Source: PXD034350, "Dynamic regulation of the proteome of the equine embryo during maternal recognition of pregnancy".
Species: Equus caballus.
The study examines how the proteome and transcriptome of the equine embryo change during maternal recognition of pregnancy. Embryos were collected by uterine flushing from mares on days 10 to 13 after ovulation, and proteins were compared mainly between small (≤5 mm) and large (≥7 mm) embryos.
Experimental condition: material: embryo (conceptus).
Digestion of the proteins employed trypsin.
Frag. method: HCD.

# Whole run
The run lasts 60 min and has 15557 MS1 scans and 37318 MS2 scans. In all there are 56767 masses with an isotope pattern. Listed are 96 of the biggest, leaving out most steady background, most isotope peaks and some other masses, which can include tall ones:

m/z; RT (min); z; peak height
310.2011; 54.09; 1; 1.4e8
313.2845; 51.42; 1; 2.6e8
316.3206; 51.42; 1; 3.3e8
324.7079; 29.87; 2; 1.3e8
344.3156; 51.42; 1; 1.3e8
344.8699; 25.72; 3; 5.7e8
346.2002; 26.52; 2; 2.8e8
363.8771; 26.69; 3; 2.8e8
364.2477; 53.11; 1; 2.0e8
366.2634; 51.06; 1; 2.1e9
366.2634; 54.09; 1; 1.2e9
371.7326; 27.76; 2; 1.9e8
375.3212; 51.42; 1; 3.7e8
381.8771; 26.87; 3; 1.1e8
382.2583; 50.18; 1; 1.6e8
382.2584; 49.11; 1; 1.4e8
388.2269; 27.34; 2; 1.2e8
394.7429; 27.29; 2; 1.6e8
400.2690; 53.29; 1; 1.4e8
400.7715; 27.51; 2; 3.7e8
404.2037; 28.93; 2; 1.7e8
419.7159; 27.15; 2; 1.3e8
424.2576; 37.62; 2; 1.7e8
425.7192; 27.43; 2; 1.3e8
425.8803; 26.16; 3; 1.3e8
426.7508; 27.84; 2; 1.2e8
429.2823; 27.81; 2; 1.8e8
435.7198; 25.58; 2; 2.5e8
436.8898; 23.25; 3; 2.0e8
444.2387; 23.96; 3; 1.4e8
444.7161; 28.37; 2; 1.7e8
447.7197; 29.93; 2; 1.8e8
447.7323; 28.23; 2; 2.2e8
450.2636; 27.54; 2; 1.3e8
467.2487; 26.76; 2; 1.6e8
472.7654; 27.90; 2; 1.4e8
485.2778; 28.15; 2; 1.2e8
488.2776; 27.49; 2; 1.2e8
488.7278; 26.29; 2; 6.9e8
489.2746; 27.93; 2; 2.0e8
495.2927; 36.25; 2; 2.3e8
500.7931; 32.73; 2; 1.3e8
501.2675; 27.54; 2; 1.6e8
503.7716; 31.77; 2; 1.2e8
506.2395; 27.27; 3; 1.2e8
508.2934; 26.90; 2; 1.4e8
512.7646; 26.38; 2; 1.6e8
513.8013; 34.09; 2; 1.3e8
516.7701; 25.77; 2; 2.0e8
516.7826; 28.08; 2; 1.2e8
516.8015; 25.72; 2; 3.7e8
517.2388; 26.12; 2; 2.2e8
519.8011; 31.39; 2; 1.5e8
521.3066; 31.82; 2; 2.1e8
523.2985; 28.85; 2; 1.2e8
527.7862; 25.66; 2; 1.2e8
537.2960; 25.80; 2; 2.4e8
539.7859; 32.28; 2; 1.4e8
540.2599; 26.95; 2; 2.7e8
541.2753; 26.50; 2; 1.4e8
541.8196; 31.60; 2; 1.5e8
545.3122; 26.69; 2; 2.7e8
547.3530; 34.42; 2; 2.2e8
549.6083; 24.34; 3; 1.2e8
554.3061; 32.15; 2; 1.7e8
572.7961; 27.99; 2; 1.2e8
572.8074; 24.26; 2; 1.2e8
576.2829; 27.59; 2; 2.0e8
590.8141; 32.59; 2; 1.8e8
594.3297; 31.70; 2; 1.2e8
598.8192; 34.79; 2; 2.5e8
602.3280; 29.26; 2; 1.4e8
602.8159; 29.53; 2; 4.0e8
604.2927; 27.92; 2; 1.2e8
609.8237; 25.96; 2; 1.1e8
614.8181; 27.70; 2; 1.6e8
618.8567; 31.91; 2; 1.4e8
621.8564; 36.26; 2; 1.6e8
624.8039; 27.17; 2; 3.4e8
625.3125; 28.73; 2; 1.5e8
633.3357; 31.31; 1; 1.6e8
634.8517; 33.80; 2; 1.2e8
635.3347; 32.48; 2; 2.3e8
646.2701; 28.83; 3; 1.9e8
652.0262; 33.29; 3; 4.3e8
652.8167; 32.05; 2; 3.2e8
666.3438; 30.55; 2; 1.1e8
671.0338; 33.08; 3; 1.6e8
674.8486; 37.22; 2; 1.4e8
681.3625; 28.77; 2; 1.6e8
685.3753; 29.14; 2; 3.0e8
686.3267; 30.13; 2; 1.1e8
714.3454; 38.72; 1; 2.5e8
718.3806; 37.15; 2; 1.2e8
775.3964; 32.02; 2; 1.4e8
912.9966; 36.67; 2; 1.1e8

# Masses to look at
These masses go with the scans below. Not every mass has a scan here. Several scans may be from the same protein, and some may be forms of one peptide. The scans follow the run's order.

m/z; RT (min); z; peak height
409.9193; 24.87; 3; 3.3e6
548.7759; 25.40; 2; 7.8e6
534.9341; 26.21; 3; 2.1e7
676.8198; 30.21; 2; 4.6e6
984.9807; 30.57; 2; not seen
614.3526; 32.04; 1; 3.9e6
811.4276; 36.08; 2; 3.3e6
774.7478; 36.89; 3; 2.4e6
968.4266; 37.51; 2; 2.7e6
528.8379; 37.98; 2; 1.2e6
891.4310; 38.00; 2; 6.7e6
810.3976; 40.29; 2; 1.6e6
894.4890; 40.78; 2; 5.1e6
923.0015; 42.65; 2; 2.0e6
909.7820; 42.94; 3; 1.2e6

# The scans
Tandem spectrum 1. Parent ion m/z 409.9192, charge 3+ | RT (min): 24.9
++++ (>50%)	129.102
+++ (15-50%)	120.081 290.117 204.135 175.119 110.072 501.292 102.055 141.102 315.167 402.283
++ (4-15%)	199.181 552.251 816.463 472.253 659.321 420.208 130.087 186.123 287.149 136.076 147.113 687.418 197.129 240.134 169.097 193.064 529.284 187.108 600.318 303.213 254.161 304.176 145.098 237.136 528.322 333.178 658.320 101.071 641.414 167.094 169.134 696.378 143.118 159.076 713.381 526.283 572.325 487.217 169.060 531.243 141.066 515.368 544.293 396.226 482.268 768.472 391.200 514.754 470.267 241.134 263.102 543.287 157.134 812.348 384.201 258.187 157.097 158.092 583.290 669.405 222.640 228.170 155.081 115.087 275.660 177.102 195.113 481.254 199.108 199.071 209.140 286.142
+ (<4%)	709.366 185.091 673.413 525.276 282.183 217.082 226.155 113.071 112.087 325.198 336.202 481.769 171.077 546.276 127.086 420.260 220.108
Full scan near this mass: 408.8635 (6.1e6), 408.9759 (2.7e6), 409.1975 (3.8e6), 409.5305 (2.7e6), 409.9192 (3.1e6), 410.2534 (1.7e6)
Proposed sequence: unassigned

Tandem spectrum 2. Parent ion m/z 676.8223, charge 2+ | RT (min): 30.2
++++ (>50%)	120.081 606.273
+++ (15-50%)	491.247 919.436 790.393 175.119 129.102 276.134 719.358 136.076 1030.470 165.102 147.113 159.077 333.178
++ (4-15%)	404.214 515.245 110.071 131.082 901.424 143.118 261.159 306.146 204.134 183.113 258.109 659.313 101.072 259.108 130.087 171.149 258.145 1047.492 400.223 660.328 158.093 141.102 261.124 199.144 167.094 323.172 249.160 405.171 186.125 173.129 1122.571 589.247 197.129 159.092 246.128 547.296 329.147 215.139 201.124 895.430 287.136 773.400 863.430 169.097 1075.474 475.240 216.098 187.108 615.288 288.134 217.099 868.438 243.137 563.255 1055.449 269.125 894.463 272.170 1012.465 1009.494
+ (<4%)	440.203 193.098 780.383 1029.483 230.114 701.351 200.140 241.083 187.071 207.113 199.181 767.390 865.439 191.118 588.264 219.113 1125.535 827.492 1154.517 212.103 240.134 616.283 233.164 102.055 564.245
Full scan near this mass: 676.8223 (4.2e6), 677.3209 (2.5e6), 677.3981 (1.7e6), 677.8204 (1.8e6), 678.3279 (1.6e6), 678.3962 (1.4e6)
Proposed sequence: SAFQEALN[+0.9840]SAGEK
Estimated confidence: 0.99
From: Thioredoxin (TXN, O97508)
Peak assignments: 147.11 [y1+], 333.18 [y3+], 404.21 [y4+], 491.25 [y5+], 606.27 [y6+], 719.36 [y7+], 790.39 [y8+], 919.44 [y9+], 1047.49 [y10+], 159.08 [b2+], 306.15 [b3+], 129.10 [y1-H2O+], 130.09 [y1-NH3+], 258.15 [y2-H2O+], 588.26 [y6-H2O+], 589.25 [y6-NH3+], 701.35 [y7-H2O+], 901.42 [y9-H2O+], 1029.48 [y10-H2O+], 1030.47 [y10-NH3+], 515.25 [y10-H2O++], 288.13 [b3-H2O+], 131.08 [a2+], 187.07 [internal-GE], 191.12 [internal-AF-CO], 216.10 [internal-SAG], 219.11 [internal-AF], 230.11 [internal-QE-CO], 258.11 [internal-QE], 276.13 [internal-FQ], 329.15 [internal-QEA], 101.07 [Imm-Q], 102.06 [Imm-E], 120.08 [Imm-F]

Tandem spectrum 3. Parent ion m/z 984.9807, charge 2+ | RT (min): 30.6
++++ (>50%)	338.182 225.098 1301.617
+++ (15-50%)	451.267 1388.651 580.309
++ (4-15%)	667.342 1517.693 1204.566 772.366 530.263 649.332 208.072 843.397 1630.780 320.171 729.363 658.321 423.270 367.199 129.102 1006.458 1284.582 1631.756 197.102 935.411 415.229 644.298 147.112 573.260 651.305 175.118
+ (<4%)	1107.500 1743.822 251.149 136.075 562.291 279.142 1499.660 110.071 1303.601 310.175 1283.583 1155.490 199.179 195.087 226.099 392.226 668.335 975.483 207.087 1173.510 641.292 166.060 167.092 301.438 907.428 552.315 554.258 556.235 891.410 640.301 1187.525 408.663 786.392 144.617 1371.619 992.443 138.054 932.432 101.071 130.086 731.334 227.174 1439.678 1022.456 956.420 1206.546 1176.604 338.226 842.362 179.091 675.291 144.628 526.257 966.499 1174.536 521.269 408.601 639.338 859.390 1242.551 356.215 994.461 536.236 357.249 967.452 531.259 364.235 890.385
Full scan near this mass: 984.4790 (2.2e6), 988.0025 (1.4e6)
Proposed sequence: SHLIESPPTYNAQYGYK as its M+1 isotope
Estimated confidence: 0.99
From: Prostaglandin G/H synthase 2 (PTGS2, O19183)
Peak assignments: 147.11 [y1+], 310.18 [y2+], 367.20 [y3+], 530.26 [y4+], 658.32 [y5+], 729.36 [y6+], 843.40 [y7+], 1006.46 [y8+], 1107.50 [y9+], 554.26 [y9++], 1204.57 [y10+], 1301.62 [y11+], 651.31 [y11++], 1388.65 [y12+], 1517.69 [y13+], 1630.78 [y14+], 225.10 [b2+], 338.18 [b3+], 451.27 [b4+], 580.31 [b5+], 667.34 [b6+], 129.10 [y1-H2O+], 130.09 [y1-NH3+], 641.29 [y5-NH3+], 1187.53 [y10-NH3+], 1284.58 [y11-NH3+], 1371.62 [y12-NH3+], 207.09 [b2-H2O+], 320.17 [b3-H2O+], 562.29 [b5-H2O+], 649.33 [b6-H2O+], 197.10 [a2+], 423.27 [a4+], 552.32 [a5+], 975.48 [prec-H2O++], 199.18 [internal-LI-CO], 227.17 [internal-LI], 251.15 [internal-HL], 364.24 [internal-HLI], 101.07 [Imm-Q], 110.07 [Imm-H], 136.08 [Imm-Y], 226.10 [b2+ 13C]

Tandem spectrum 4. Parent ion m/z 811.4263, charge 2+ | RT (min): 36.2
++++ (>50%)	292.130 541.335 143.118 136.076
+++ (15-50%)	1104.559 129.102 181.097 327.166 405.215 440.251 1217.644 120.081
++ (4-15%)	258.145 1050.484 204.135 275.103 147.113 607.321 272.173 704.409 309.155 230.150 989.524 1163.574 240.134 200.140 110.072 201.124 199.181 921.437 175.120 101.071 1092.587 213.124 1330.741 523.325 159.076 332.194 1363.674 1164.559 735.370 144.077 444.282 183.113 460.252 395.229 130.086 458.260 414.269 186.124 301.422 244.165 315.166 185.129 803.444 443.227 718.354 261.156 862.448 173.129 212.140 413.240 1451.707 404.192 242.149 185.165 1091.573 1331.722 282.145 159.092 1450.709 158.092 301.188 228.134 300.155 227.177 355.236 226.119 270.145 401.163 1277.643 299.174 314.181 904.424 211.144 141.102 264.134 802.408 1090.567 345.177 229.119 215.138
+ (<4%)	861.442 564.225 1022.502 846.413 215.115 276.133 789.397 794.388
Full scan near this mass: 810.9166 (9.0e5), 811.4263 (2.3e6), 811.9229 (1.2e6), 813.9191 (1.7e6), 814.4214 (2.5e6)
Proposed sequence: YQIIN[+0.9840]GEVYPPTVK
Estimated confidence: 0.99
From: Prostaglandin G/H synthase 2 (PTGS2, O19183)
Peak assignments: 147.11 [y1+], 444.28 [y4+], 541.34 [y5+], 989.52 [y9+], 1104.56 [y10+], 1217.64 [y11+], 292.13 [b2+], 405.22 [b3+], 129.10 [y1-H2O+], 130.09 [y1-NH3+], 523.33 [y5-H2O+], 275.10 [b2-NH3+], 264.13 [a2+], 355.24 [internal-QII], 395.23 [internal-PPTV], 101.07 [Imm-Q], 136.08 [Imm-Y]

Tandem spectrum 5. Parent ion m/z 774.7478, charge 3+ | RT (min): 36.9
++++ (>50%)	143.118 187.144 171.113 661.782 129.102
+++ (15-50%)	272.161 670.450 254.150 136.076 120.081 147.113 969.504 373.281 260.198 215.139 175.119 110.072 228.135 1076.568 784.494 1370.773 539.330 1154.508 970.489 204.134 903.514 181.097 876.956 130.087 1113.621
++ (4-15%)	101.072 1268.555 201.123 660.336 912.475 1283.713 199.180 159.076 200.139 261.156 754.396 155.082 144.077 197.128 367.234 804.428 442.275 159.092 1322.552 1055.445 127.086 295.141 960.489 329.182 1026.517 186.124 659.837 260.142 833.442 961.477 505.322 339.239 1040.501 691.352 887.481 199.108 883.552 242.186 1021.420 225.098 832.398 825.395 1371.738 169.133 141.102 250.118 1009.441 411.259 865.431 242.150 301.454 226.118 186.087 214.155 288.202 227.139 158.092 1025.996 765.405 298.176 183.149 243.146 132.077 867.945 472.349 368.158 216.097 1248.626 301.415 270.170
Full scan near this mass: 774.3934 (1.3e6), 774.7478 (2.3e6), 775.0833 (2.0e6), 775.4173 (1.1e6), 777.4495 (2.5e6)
Proposed sequence: AVTINASASHSGLDDVNPTVLLK
Estimated confidence: 0.99
From: Prostaglandin G/H synthase 2 (PTGS2, O19183)
Peak assignments: 147.11 [y1+], 260.20 [y2+], 373.28 [y3+], 187.14 [y3++], 472.35 [y4+], 670.45 [y6+], 784.49 [y7+], 883.55 [y8+], 442.28 [y8++], 1113.62 [y10+], 1283.71 [y12+], 1370.77 [y13+], 754.40 [y14++], 833.44 [y16++], 876.96 [y17++], 912.48 [y18++], 969.50 [y19++], 1076.57 [y21++], 171.11 [b2+], 272.16 [b3+], 129.10 [y1-H2O+], 130.09 [y1-NH3+], 242.19 [y2-H2O+], 867.95 [y17-H2O++], 960.49 [y19-H2O++], 254.15 [b3-H2O+], 367.23 [b4-H2O+], 143.12 [a2+], 158.09 [internal-NA-CO], 159.08 [internal-AS], 181.10 [internal-PT-H2O], 186.09 [internal-NA], 197.13 [internal-TI-H2O], 199.11 [internal-PT], 200.14 [internal-IN-CO], 201.12 [internal-VT], 215.14 [internal-TI], 225.10 [internal-SH], 228.14 [internal-IN], 298.18 [internal-PTV], 329.18 [internal-TIN], 411.26 [internal-PTVL], 110.07 [Imm-H]

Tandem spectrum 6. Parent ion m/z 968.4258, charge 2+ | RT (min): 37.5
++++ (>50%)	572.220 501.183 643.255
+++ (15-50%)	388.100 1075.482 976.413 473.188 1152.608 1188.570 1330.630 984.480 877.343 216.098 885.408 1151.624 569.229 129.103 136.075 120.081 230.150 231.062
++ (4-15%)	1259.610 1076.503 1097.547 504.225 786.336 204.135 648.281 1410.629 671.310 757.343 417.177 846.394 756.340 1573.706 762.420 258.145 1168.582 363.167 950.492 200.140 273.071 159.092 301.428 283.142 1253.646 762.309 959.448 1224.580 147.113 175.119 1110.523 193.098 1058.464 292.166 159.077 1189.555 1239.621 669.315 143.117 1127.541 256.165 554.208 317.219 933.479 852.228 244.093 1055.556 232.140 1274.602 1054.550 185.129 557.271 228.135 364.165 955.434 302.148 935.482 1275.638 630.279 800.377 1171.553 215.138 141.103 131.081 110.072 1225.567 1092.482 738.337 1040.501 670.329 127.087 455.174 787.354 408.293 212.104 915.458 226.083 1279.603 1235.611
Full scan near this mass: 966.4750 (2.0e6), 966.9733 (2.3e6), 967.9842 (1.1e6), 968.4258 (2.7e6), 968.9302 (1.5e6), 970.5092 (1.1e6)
Proposed sequence: [+57.0215]-TGFYGENC[+57.0215]STPEFLTR
Estimated confidence: 0.35
From: Prostaglandin G/H synthase 2 (PTGS2, O19183), if the peptide is right
Peak assignments: 175.12 [y1+], 762.42 [y6+], 950.49 [y8+], 1110.52 [y9+], 1224.58 [y10+], 1410.63 [y12+], 1573.71 [y13+], 787.35 [y13++], 159.08 [b1+], 216.10 [b2+], 363.17 [b3+], 933.48 [y8-NH3+], 131.08 [a1+], 120.08 [Imm-F], 136.08 [Imm-Y]

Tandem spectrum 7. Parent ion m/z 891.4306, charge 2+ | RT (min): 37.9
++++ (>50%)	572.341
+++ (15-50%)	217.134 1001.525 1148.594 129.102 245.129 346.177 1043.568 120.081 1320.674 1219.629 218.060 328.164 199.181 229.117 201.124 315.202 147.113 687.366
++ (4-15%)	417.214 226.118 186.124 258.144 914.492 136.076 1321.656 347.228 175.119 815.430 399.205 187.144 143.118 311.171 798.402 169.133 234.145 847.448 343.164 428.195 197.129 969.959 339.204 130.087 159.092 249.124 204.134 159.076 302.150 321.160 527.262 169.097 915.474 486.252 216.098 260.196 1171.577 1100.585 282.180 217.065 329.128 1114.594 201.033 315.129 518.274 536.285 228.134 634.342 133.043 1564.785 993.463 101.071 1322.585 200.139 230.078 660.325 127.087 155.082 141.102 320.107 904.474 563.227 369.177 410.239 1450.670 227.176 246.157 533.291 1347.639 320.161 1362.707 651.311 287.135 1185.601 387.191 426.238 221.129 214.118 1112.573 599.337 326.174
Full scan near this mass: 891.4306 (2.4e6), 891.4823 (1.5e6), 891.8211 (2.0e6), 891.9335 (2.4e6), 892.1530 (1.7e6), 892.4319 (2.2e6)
Proposed sequence: GC[+57.0215]PFTAFSVQDPQLSK
Estimated confidence: 0.99
From: Prostaglandin G/H synthase 2 (PTGS2, O19183)
Peak assignments: 147.11 [y1+], 234.15 [y2+], 347.23 [y3+], 572.34 [y5+], 687.37 [y6+], 815.43 [y7+], 914.49 [y8+], 1001.53 [y9+], 1148.59 [y10+], 1219.63 [y11+], 1320.67 [y12+], 1564.79 [y14+], 218.06 [b2+], 563.23 [b5+], 129.10 [y1-H2O+], 130.09 [y1-NH3+], 798.40 [y7-NH3+], 302.15 [internal-FTA-H2O], 320.16 [internal-FTA], 328.16 [internal-PFT-H2O], 339.20 [internal-PQL], 346.18 [internal-PFT], 417.21 [internal-PFTA], 651.31 [internal-PFTAFS], 101.07 [Imm-Q], 120.08 [Imm-F], 133.04 [Imm-C(cam)]

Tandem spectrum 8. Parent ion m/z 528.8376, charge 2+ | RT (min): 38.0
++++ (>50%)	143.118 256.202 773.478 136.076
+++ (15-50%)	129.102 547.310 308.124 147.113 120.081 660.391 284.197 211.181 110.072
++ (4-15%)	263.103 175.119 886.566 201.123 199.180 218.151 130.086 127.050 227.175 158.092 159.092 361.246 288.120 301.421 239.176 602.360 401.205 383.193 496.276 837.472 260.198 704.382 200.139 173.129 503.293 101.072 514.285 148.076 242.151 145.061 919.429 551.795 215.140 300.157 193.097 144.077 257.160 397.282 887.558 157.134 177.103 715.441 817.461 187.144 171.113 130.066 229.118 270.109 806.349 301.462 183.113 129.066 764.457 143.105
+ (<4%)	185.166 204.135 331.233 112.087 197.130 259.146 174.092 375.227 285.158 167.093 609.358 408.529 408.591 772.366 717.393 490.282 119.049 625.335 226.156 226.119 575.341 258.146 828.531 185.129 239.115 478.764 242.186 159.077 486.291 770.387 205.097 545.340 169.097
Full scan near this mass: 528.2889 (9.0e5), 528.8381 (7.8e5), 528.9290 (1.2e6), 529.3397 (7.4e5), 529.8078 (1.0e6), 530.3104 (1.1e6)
Proposed sequence: [+57.0215]-LILIGETIK
Estimated confidence: 0.85
From: Prostaglandin G/H synthase 2 (PTGS2, O19183)
Peak assignments: 147.11 [y1+], 260.20 [y2+], 361.25 [y3+], 490.28 [y4+], 547.31 [y5+], 660.39 [y6+], 773.48 [y7+], 886.57 [y8+], 171.11 [b1+], 284.20 [b2+], 397.28 [b3+], 129.10 [y1-H2O+], 130.09 [y1-NH3+], 242.19 [y2-H2O+], 143.12 [a1+], 256.20 [a2+], 270.11 [internal-GET-H2O], 288.12 [internal-GET], 300.16 [internal-IGE], 401.21 [internal-IGET]

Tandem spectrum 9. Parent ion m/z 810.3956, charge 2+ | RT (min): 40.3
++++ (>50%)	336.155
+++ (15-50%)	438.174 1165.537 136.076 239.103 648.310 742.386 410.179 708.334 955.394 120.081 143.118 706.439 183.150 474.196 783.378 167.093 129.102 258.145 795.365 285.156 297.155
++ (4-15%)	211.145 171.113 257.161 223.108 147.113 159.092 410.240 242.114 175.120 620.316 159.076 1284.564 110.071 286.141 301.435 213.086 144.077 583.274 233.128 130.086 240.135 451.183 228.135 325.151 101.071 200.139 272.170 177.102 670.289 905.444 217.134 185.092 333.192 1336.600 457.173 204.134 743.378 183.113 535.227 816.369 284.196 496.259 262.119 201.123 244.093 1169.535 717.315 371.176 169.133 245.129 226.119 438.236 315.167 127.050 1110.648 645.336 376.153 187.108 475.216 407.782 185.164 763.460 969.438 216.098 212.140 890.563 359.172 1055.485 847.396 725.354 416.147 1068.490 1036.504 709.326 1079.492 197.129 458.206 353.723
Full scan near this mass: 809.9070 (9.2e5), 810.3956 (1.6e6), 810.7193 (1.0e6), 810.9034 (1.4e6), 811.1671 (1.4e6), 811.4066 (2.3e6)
Proposed sequence: GLLGNPIC[+57.0215]SPDYWK
Estimated confidence: 0.99
From: Prostaglandin G/H synthase 2 (PTGS2, O19183)
Peak assignments: 147.11 [y1+], 333.19 [y2+], 496.26 [y3+], 708.33 [y5+], 795.37 [y6+], 955.39 [y7+], 1068.49 [y8+], 1165.54 [y9+], 583.27 [y9++], 1336.60 [y11+], 725.35 [y12++], 171.11 [b2+], 284.20 [b3+], 129.10 [y1-H2O+], 130.09 [y1-NH3+], 438.24 [b5-NH3+], 143.12 [a2+], 285.16 [internal-LGN], 371.18 [internal-PIC[+57.0215]], 376.15 [internal-PDY], 458.21 [internal-PIC[+57.0215]S], 670.29 [internal-PIC[+57.0215]SPD], 136.08 [Imm-Y], 159.09 [Imm-W]

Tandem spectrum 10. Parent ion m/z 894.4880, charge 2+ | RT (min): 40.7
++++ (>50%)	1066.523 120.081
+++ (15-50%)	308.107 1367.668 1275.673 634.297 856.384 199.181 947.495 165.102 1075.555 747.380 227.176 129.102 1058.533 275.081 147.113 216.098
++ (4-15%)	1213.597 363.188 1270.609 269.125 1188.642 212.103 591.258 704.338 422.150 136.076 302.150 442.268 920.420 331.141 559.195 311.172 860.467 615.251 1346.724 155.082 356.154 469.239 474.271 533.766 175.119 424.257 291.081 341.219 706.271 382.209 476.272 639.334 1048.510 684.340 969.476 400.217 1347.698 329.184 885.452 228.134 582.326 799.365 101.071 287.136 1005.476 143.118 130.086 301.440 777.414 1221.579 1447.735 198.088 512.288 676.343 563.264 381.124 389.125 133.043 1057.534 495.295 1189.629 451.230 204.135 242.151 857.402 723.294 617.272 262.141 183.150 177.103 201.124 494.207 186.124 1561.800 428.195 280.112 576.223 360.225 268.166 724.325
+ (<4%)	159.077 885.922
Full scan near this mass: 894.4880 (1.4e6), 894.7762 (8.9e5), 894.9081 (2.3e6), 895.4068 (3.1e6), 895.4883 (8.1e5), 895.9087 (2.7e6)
Proposed sequence: IINTASIQSLIC[+57.0215]NNVK
Estimated confidence: 0.99
From: Prostaglandin G/H synthase 2 (PTGS2, O19183)
Peak assignments: 147.11 [y1+], 360.23 [y3+], 474.27 [y4+], 634.30 [y5+], 747.38 [y6+], 860.47 [y7+], 947.50 [y8+], 1075.56 [y9+], 1188.64 [y10+], 1275.67 [y11+], 1346.72 [y12+], 1561.80 [y14+], 227.18 [b2+], 341.22 [b3+], 442.27 [b4+], 129.10 [y1-H2O+], 130.09 [y1-NH3+], 617.27 [y5-NH3+], 1057.53 [y9-H2O+], 1058.53 [y9-NH3+], 424.26 [b4-H2O+], 495.30 [b5-H2O+], 582.33 [b6-H2O+], 199.18 [a2+], 269.13 [internal-NTA-H2O], 287.14 [internal-NTA], 311.17 [internal-INT-H2O], 329.18 [internal-INT], 389.13 [internal-C[+57.0215]NN], 400.22 [internal-INTA], 101.07 [Imm-Q], 133.04 [Imm-C(cam)]
Likely interfering peptide: FC[+57.0215]NPGFPIGC[+57.0215]YITDK, charge 2, m/z 894.91; its peaks: 262.14 [y2+], 308.11 [b2+], 363.19 [y3+], 422.15 [b3+], 476.27 [y4+], 576.22 [b5+], 639.33 [y5+], 723.29 [b6+], 799.37 [y6+], 856.38 [y7+], 969.48 [y8+], 1066.52 [y9+], 1213.60 [y10+], 1270.61 [y11+], 1367.67 [y12+]

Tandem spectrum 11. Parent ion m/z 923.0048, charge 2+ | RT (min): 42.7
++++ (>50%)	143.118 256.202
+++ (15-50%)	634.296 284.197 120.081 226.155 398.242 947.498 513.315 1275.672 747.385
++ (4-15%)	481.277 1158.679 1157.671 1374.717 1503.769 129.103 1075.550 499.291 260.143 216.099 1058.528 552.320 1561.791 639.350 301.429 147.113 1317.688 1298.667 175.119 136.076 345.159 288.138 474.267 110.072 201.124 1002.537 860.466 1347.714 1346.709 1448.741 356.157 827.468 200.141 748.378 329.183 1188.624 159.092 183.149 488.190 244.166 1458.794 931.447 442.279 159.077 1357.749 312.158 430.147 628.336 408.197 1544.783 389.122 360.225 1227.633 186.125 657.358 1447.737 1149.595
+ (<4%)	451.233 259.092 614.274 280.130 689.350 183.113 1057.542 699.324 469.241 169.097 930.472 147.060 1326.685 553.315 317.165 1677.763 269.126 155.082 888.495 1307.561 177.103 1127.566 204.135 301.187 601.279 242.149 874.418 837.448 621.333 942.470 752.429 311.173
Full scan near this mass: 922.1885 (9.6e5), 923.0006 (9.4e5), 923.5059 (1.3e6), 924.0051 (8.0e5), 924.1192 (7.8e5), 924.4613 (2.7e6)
Proposed sequence: [+57.0215]-IINTASIQSLIC[+57.0215]NNVK
Estimated confidence: 0.40
From: Prostaglandin G/H synthase 2 (PTGS2, O19183), if the peptide is right
Peak assignments: 147.11 [y1+], 360.23 [y3+], 474.27 [y4+], 634.30 [y5+], 747.39 [y6+], 860.47 [y7+], 947.50 [y8+], 1075.55 [y9+], 1188.62 [y10+], 1275.67 [y11+], 1346.71 [y12+], 1447.74 [y13+], 1561.79 [y14+], 284.20 [b2+], 398.24 [b3+], 499.29 [b4+], 657.36 [b6+], 129.10 [y1-H2O+], 930.47 [y8-NH3+], 1057.54 [y9-H2O+], 1058.53 [y9-NH3+], 1544.78 [y14-NH3+], 481.28 [b4-H2O+], 552.32 [b5-H2O+], 639.35 [b6-H2O+], 752.43 [b7-H2O+], 143.12 [a1+], 256.20 [a2+], 159.08 [internal-AS], 183.11 [internal-SI-H2O], 201.12 [internal-SI], 216.10 [internal-NT], 242.15 [internal-IQ], 311.17 [internal-INT-H2O], 329.18 [internal-INT], 389.12 [internal-C[+57.0215]NN], 488.19 [internal-C[+57.0215]NNV], 1347.71 [y12+ 13C], 1448.74 [y13+ 13C]

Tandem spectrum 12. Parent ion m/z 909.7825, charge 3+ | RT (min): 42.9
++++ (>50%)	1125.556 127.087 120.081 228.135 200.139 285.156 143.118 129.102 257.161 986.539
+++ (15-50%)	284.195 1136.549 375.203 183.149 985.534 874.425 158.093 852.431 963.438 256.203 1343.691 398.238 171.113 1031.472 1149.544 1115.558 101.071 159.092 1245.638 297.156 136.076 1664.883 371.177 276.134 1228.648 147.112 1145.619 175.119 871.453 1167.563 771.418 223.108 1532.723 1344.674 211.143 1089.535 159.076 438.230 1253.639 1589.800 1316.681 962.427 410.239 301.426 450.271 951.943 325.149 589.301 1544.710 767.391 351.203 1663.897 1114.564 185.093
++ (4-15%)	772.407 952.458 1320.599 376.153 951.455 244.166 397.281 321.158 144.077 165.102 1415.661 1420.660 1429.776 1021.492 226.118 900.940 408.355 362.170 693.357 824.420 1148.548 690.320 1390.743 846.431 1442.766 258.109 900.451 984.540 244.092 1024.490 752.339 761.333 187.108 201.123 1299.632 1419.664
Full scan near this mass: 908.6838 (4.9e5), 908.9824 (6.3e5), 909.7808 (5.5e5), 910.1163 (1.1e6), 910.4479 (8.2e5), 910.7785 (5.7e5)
Proposed sequence: GLLGNPIC[+57.0215]SPDYWKPSTFGGEVGFK as its M+1 isotope
Estimated confidence: 0.90
From: Prostaglandin G/H synthase 2 (PTGS2, O19183)
Peak assignments: 147.11 [y1+], 351.20 [y3+], 450.27 [y4+], 693.36 [y7+], 1125.56 [y11+], 1253.64 [y12+], 951.46 [y17++], 1031.47 [y18++], 1136.55 [y20++], 171.11 [b2+], 284.20 [b3+], 129.10 [y1-H2O+], 438.23 [b5-NH3+], 143.12 [a2+], 256.20 [a3+], 244.09 [internal-GGE], 285.16 [internal-LGN], 371.18 [internal-PIC[+57.0215]], 376.15 [internal-PDY], 398.24 [internal-LLGN], 690.32 [internal-PDYWK], 120.08 [Imm-F], 136.08 [Imm-Y], 159.09 [Imm-W]

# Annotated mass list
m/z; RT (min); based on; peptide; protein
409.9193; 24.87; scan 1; unlabelled; -
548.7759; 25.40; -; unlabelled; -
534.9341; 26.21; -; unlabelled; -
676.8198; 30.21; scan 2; SAFQEALN[+0.9840]SAGEK; TXN
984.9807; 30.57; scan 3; SHLIESPPTYNAQYGYK as its M+1 isotope; PTGS2
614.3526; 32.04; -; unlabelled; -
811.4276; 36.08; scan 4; YQIIN[+0.9840]GEVYPPTVK; PTGS2
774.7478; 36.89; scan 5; AVTINASASHSGLDDVNPTVLLK; PTGS2
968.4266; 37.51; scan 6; [+57.0215]-TGFYGENC[+57.0215]STPEFLTR (only a guess); PTGS2, if the peptide is right
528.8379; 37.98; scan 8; [+57.0215]-LILIGETIK; PTGS2
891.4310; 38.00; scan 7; GC[+57.0215]PFTAFSVQDPQLSK; PTGS2
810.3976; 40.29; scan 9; GLLGNPIC[+57.0215]SPDYWK; PTGS2
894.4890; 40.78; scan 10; IINTASIQSLIC[+57.0215]NNVK; PTGS2
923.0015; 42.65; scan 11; [+57.0215]-IINTASIQSLIC[+57.0215]NNVK (only a guess); PTGS2, if the peptide is right
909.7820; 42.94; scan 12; GLLGNPIC[+57.0215]SPDYWKPSTFGGEVGFK as its M+1 isotope; PTGS2

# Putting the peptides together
- Scans 3, 4, 5, 7, 8, 9, 10 and 12: 8 peptides of Prostaglandin G/H synthase 2 (PTGS2, O19183). These scans cover residues 107-123, 240-253, 320-328 and 519-598 of its 604 residues. Scans 6 and 11 may belong here too.